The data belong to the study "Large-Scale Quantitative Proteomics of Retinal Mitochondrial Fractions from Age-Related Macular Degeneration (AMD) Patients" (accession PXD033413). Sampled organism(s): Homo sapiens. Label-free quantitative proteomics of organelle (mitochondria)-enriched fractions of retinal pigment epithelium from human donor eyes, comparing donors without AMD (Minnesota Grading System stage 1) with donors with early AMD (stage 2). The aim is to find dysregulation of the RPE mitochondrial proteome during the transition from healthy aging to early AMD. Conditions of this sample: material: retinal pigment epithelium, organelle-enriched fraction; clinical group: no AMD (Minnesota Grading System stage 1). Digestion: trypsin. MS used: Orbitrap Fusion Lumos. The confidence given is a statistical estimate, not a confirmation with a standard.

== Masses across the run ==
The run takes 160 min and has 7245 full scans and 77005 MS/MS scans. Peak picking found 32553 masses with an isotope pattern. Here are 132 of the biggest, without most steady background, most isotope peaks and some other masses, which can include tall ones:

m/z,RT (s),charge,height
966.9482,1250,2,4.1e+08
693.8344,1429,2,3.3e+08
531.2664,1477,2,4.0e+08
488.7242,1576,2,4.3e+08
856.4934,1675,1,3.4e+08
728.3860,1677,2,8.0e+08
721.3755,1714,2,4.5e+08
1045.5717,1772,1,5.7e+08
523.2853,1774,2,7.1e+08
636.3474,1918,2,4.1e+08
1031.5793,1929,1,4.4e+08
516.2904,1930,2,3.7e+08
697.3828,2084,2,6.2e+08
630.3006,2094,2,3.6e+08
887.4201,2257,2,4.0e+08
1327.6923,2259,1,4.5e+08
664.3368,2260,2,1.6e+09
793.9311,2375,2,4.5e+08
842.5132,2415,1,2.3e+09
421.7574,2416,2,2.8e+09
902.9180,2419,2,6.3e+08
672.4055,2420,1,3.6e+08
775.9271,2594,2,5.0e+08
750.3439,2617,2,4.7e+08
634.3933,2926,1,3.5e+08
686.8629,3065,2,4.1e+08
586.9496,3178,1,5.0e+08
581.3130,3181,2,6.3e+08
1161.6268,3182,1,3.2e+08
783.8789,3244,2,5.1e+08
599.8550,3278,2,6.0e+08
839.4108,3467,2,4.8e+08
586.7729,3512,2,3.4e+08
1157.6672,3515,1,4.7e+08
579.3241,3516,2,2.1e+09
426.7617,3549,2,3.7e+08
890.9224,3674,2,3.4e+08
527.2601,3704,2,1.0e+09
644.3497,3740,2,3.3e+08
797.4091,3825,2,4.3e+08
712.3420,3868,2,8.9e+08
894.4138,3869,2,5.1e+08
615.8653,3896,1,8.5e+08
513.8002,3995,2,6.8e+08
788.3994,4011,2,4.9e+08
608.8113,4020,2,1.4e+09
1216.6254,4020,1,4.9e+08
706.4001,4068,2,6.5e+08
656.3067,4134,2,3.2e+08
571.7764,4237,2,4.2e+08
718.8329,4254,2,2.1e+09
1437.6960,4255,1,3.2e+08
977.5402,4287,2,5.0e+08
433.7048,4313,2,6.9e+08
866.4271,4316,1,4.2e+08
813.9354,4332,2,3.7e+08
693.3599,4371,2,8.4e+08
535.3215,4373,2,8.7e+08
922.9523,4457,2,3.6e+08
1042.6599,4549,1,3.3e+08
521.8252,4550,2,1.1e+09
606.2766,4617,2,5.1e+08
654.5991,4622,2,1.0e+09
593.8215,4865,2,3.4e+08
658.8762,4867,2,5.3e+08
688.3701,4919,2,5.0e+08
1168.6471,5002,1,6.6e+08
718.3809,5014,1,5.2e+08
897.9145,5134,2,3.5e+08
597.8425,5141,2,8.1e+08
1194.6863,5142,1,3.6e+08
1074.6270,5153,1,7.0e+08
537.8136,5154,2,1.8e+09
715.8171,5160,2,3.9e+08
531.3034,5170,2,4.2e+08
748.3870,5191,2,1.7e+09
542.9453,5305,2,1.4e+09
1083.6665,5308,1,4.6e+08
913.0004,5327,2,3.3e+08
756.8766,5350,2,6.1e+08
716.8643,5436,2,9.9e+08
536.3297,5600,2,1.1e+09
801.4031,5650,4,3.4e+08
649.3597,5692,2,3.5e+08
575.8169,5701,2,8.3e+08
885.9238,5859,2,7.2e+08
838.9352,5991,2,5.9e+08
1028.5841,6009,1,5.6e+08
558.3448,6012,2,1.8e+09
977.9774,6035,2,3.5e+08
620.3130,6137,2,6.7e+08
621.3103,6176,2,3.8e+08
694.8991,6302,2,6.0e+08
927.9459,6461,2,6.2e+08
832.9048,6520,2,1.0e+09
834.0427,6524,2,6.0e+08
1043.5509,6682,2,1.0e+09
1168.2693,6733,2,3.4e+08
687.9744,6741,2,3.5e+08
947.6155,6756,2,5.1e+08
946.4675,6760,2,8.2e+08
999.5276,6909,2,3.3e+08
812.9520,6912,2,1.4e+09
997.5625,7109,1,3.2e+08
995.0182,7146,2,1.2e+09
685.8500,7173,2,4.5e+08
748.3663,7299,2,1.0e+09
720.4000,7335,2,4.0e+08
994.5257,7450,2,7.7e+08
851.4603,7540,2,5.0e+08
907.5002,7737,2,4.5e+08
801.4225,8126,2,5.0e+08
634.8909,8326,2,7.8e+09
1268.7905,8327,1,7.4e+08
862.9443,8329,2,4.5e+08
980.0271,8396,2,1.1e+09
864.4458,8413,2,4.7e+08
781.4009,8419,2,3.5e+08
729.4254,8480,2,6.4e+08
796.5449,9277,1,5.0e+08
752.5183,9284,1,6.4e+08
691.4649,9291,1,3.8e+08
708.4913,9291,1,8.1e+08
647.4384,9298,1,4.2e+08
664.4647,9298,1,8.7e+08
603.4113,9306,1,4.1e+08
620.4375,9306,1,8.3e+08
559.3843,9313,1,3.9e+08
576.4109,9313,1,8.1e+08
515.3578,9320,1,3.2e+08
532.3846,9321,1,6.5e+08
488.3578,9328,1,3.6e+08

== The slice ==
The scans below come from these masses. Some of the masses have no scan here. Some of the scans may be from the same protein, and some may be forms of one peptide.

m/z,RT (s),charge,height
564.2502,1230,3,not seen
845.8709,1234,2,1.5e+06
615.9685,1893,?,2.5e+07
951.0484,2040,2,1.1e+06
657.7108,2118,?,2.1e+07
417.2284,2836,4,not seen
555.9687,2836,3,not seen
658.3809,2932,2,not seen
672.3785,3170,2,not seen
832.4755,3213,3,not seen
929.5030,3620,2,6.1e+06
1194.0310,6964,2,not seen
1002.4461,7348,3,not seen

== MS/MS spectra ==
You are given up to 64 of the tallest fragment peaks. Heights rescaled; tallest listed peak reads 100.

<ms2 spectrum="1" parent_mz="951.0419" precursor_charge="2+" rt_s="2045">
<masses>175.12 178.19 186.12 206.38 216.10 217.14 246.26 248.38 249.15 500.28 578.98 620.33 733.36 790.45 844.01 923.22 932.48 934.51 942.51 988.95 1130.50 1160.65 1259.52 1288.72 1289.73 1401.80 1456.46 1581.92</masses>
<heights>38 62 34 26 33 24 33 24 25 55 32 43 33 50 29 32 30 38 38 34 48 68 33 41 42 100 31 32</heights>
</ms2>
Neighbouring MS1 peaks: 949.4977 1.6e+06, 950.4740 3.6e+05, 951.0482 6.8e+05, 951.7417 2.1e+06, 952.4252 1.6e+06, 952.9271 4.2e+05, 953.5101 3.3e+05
Peak identities:
y2-18: 186.12
b2: 216.10
b5: 500.28
y7: 620.33
y9: 790.45
y13: 1160.65
y14: 1288.72
y14+i: 1289.73
y15: 1401.80
Rank 1: SQGKVLQATVVAVGSGSKGK
Chance of being right: 90%
Source protein: 10 kDa heat shock protein, mitochondrial (HSPE1, P61604)

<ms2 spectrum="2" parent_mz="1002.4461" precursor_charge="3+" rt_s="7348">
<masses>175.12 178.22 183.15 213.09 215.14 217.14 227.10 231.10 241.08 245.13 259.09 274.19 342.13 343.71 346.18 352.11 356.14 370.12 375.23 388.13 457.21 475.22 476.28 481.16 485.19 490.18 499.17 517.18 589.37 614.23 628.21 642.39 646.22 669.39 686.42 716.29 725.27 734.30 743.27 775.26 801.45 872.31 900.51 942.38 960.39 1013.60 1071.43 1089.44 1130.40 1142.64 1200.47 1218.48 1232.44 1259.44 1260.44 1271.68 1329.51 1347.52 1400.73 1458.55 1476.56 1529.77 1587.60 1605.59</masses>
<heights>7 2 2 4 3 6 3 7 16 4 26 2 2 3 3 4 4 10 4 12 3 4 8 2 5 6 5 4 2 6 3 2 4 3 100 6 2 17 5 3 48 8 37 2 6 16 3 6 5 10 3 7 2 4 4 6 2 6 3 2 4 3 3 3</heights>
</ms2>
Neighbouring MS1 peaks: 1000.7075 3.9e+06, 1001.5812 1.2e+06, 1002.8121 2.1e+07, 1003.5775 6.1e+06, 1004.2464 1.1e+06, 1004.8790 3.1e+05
Peak identities:
y1: 175.12
internal DP: 213.09
internal LT: 215.14
a2: 217.14
internal PE: 227.10
internal TE: 231.10
internal EE-18: 241.08
b2: 245.13
internal EE: 259.09
y2: 274.19
internal DPE: 342.13
y6(2+): 343.71
b3: 346.18
internal PEE: 356.14
internal EEE-18: 370.12
y3: 375.23
internal EEE: 388.13
b4-18: 457.21
b4: 475.22
y4: 476.28
internal PEEE: 485.19
internal EEEE: 517.18
y5: 589.37
internal PEEEE: 614.23
y6-17: 669.39
y6: 686.42
b7-18: 716.29
b7: 734.30
internal PEEEEE: 743.27
y7: 801.45
y8: 900.51
b9-18: 942.38
b9: 960.39
y9: 1013.60
b10-18: 1071.43
b10: 1089.44
y10: 1142.64
b11-18: 1200.47
b11: 1218.48
y11: 1271.68
b12-18: 1329.51
b12: 1347.52
y12: 1400.73
b13-18: 1458.55
b13: 1476.56
y13: 1529.77
b14-18: 1587.60
Rank 1: MLTESGDPEEEEEEEEELVDPLTTVR
Chance of being right: 99%
Source protein: Cytochrome b-c1 complex subunit 6, mitochondrial (UQCRH, P07919) (or a close relative)

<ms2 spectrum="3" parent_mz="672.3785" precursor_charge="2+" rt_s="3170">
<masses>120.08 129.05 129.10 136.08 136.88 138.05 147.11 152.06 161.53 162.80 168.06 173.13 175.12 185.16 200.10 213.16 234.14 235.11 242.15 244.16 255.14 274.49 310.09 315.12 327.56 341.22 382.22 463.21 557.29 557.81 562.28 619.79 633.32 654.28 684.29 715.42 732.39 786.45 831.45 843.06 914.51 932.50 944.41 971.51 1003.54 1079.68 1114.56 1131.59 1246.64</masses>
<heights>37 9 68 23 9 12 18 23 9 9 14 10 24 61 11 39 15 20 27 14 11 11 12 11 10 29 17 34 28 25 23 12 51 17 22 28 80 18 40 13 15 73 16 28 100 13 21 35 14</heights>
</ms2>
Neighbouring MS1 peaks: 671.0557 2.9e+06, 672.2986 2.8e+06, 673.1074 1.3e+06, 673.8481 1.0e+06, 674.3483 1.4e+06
Peak identities:
y1-18: 129.10
y1: 147.11
a2: 185.16
internal QA: 200.10
b2: 213.16
y2: 234.14
internal LQ: 242.15
b3: 341.22
y5: 463.21
y12-18(2+): 557.29
y6: 562.28
y7: 633.32
y8: 732.39
y9: 831.45
y10: 932.50
y11: 1003.54
y12-17: 1114.56
y12: 1131.59
Rank 1: VLQATVVAVGS(+27.99)GSK
Chance of being right: 75%
Not ruled out: VLQATVVAVGSGS(+27.99)K, 15%
Too few site-determining ions to place the modification firmly.
Source protein: 10 kDa heat shock protein, mitochondrial (HSPE1, P61604)

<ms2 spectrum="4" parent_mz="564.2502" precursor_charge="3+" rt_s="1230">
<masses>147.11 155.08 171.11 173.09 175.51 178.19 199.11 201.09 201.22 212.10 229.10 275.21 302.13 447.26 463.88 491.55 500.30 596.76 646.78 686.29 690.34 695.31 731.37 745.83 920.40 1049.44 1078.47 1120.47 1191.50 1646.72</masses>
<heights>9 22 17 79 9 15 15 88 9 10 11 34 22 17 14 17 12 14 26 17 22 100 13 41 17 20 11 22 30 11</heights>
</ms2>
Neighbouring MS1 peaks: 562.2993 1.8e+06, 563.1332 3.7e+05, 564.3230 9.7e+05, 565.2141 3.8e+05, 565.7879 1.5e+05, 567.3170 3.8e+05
Peak identities:
y1: 147.11
internal TP-28: 171.11
a2: 173.09
internal TP: 199.11
b2: 201.09
y2: 275.21
b3: 302.13
y4: 447.26
y13(3+): 463.88
y12(2+): 646.78
y13-18(2+): 686.29
y6: 690.34
y13(2+): 695.31
y14(2+): 745.83
y8: 920.40
y9: 1049.44
y10: 1120.47
y11: 1191.50
Rank 1: AETPTAAEDDNEGDKK
Chance of being right: 99%
Source protein: Eukaryotic translation initiation factor 5B (EIF5B, O60841)

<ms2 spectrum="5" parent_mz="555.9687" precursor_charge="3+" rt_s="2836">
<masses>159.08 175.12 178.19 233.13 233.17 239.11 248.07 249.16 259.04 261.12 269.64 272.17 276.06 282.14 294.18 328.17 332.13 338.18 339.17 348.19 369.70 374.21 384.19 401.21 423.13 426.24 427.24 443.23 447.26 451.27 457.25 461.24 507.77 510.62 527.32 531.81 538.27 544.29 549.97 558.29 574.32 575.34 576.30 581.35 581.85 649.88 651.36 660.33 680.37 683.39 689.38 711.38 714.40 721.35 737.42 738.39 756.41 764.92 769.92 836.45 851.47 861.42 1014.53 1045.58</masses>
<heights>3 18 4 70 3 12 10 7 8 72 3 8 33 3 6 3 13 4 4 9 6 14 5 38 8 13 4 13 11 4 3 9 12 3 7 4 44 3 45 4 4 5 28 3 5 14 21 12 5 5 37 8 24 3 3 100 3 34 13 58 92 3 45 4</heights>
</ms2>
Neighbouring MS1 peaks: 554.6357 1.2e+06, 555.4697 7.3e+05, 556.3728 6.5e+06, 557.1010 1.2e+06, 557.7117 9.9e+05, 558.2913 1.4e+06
Peak identities:
y1: 175.12
b2: 239.11
y9(2+): 531.81
p-18(3+): 549.97
y10(2+): 581.35
y10(2+)+i: 581.85
y11(2+): 649.88
y12(2+): 714.40
y13-17(2+): 756.41
y13(2+): 764.92
y9-17: 1045.58
Rank 1: HTEHVFALRPVGFR
Chance of being right: 99%
Source protein: Integrin beta-5 (ITGB5, P18084)

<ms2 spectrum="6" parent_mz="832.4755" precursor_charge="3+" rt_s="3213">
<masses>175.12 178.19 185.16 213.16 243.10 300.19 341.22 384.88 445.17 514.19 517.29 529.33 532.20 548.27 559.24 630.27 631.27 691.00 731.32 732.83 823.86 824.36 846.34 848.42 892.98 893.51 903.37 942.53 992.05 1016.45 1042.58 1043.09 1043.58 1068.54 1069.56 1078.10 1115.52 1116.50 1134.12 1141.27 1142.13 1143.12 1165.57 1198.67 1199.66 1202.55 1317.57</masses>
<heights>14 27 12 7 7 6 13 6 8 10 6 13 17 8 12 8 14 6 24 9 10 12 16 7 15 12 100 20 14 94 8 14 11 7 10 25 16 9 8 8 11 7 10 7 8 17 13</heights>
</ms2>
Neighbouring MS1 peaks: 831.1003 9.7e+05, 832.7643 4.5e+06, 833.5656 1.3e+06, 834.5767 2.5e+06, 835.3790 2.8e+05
Peak identities:
a2: 185.16
b2: 213.16
internal TVV: 300.19
b3: 341.22
y5: 529.33
y19(2+): 892.98
y20(2+): 942.53
y21(2+): 992.05
y22(2+): 1042.58
y22(2+)+i: 1043.09
y23(2+): 1078.10
y24(2+): 1142.13
y12: 1198.67
Rank 1: VLQATVVAVGSGSKGKGGEIQPVSVK
Chance of being right: 90%
Source protein: 10 kDa heat shock protein, mitochondrial (HSPE1, P61604)

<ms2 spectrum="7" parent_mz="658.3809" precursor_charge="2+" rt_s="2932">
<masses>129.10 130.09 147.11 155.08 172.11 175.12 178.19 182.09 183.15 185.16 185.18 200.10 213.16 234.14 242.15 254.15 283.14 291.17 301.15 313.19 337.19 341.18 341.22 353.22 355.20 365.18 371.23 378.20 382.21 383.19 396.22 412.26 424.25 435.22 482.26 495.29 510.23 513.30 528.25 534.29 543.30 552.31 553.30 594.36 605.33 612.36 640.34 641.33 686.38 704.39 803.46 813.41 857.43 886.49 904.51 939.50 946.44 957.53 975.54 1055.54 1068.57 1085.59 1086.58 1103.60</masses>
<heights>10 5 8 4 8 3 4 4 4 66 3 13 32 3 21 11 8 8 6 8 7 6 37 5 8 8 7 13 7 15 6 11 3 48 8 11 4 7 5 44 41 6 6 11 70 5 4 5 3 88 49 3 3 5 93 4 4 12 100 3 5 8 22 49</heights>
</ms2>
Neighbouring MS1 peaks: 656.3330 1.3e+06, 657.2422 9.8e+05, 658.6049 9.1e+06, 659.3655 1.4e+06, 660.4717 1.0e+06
Relative to scan 6, this peptide measures about 1179.66 Da lighter. Shared peaks include that scan's b2 and b3. Moved by the same mass, divided by the ion's charge: that scan's y24(2+) to 552.31 (y12(2+) here).
Peak identities:
y1-18: 129.10
y1-17: 130.09
y1: 147.11
internal QA-28: 172.11
a2: 185.16
internal QA: 200.10
b2: 213.16
y2: 234.14
internal LQ: 242.15
internal QAT-18: 283.14
y3: 291.17
internal QAT: 301.15
internal LQA: 313.19
b3: 341.22
internal ATVV: 371.23
y4: 378.20
b4: 412.26
y5: 435.22
b5-18: 495.29
b5: 513.30
y6: 534.29
y12-18(2+): 543.30
y12(2+): 552.31
b6-18: 594.36
y7: 605.33
y8-18: 686.38
y8: 704.39
y9: 803.46
y10-18: 886.49
y10: 904.51
y11-18: 957.53
y11: 975.54
y12-18: 1085.59
y12-17: 1086.58
y12: 1103.60
Rank 1: VLQATVVAVGSGSK
Chance of being right: 99%
Source protein: 10 kDa heat shock protein, mitochondrial (HSPE1, P61604)

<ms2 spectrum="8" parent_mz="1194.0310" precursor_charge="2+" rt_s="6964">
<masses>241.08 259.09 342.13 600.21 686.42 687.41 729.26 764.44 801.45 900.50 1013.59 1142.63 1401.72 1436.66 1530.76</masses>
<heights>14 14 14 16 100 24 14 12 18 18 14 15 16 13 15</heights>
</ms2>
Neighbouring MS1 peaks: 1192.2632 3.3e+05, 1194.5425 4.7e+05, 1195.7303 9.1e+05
Compared with scan 2, the neutral mass is about 618.27 Da lighter. The peaks in common include scan 2's y6, y7, y8, y9 and y10. Moved by the same mass: scan 2's b9 to 342.13 (b3 here), b11 to 600.21 (b5 here), b12 to 729.26 (b6 here).
Peak identities:
internal EE-18: 241.08
internal EE: 259.09
b3: 342.13
b5: 600.21
y6: 686.42
b6: 729.26
y7: 801.45
y8: 900.50
y9: 1013.59
y10: 1142.63
Rank 1: DPEEEEEEEEELVDPLTTVR
Chance of being right: 90%
Source protein: Cytochrome b-c1 complex subunit 6, mitochondrial (UQCRH, P07919) (or a close relative)

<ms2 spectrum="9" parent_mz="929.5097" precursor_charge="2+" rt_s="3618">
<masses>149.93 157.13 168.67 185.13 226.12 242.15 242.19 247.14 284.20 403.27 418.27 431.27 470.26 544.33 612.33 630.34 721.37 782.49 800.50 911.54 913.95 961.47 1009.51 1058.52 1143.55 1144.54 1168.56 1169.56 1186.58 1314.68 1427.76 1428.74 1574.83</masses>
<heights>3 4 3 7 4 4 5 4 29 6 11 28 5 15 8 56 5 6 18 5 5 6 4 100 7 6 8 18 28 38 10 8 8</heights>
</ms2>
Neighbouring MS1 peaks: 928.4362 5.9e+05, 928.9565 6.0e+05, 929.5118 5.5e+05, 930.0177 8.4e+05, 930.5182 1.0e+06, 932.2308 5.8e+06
Peak identities:
a2: 157.13
b2: 185.13
internal QP: 226.12
internal LQ: 242.15
internal IK: 242.19
internal VF: 247.14
b3: 284.20
a4: 403.27
b4: 431.27
b7-18: 782.49
b7: 800.50
y9: 961.47
y10: 1058.52
y11-18: 1168.56
y11-17: 1169.56
y11: 1186.58
y12: 1314.68
y13: 1427.76
y14: 1574.83
Rank 1: AIVFIKQPSSQDALQGR
Chance of being right: 90%
Source protein: Inactive tyrosine-protein kinase 7 (PTK7, Q13308)

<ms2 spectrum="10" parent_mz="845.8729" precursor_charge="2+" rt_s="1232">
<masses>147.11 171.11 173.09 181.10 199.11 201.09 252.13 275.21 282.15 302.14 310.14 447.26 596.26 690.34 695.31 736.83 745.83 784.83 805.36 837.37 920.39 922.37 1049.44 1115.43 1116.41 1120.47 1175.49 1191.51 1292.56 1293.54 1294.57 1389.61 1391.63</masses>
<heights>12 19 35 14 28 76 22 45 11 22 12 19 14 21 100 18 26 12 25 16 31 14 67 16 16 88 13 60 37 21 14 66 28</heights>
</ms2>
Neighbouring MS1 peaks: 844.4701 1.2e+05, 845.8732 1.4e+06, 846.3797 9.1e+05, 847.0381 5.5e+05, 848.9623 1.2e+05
Same neutral mass as scan 4, in a different charge state and at about the same time. Shared peaks include that scan's y4, y6, y8, y9, y10, y11, y13(2+) and y14(2+).
Peak identities:
y1: 147.11
internal TP-28: 171.11
a2: 173.09
internal TP-18: 181.10
internal TP: 199.11
b2: 201.09
y2: 275.21
b3: 302.14
y4: 447.26
y11(2+): 596.26
y6: 690.34
y13(2+): 695.31
y14-18(2+): 736.83
y14(2+): 745.83
y7: 805.36
y8: 920.39
y9: 1049.44
y10: 1120.47
y11: 1191.51
y12: 1292.56
y13: 1389.61
Rank 1: AETPTAAEDDNEGDKK
Chance of being right: 99%
Source protein: Eukaryotic translation initiation factor 5B (EIF5B, O60841)

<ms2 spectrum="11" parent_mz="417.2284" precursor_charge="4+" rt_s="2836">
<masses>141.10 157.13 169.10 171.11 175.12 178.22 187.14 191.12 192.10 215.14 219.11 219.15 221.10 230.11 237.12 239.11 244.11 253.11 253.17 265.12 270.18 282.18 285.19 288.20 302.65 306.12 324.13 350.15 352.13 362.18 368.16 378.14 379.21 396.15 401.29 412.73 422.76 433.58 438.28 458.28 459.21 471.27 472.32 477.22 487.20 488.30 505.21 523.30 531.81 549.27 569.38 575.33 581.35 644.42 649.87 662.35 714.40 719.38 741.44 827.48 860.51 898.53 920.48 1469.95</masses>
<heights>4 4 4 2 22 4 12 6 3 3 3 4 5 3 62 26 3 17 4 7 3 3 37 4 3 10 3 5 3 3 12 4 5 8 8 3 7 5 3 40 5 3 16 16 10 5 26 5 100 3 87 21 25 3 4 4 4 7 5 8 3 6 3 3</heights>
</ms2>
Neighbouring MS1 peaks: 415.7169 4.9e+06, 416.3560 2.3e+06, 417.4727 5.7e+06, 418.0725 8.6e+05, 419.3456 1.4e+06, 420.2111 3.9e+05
Same neutral mass as scan 5, in a different charge state and at about the same time. Recurring here: that scan's b2, y1, y9(2+), y10(2+) and y12(2+).
Peak identities:
y1: 175.12
internal FA-28: 191.12
internal FA: 219.11
b2-18: 221.10
b2: 239.11
b4-18(2+): 244.11
b4(2+): 253.11
b5(2+): 302.65
b3-18: 350.15
y3-17: 362.18
b3: 368.16
y3: 379.21
p-18(4+): 412.73
y7(2+): 422.76
y11(3+): 433.58
internal ALRP: 438.28
y8(2+): 458.28
a4: 477.22
b4-18: 487.20
internal FALR: 488.30
b4: 505.21
y9-17(2+): 523.30
y9(2+): 531.81
y5: 575.33
y10(2+): 581.35
y12(2+): 714.40
y7-17: 827.48
y8-17: 898.53
Rank 1: HTEHVFALRPVGFR
Chance of being right: 99%
Source protein: Integrin beta-5 (ITGB5, P18084)

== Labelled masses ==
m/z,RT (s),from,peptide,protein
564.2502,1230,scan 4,AETPTAAEDDNEGDKK,EIF5B
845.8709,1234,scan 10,AETPTAAEDDNEGDKK,EIF5B
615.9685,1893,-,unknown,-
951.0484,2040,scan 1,SQGKVLQATVVAVGSGSKGK,HSPE1
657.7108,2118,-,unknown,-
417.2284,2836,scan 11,HTEHVFALRPVGFR,ITGB5
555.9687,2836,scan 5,HTEHVFALRPVGFR,ITGB5
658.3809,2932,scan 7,VLQATVVAVGSGSK,HSPE1
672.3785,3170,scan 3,VLQATVVAVGS(+27.99)GSK (site uncertain),HSPE1
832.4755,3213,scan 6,VLQATVVAVGSGSKGKGGEIQPVSVK,HSPE1
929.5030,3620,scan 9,AIVFIKQPSSQDALQGR,PTK7
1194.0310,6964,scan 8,DPEEEEEEEEELVDPLTTVR,UQCRH (or a close relative)
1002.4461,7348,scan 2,MLTESGDPEEEEEEEEELVDPLTTVR,UQCRH (or a close relative)

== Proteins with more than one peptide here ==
- Scans 1, 3, 6 and 7: 3 peptides of 10 kDa heat shock protein, mitochondrial (HSPE1, P61604). These scans cover residues 37-66 of its 102 residues.
- Scans 2 and 8: 2 peptides of Cytochrome b-c1 complex subunit 6, mitochondrial (UQCRH, P07919). These scans cover residues 9-34 of its 91 residues. Each could also come from a close relative.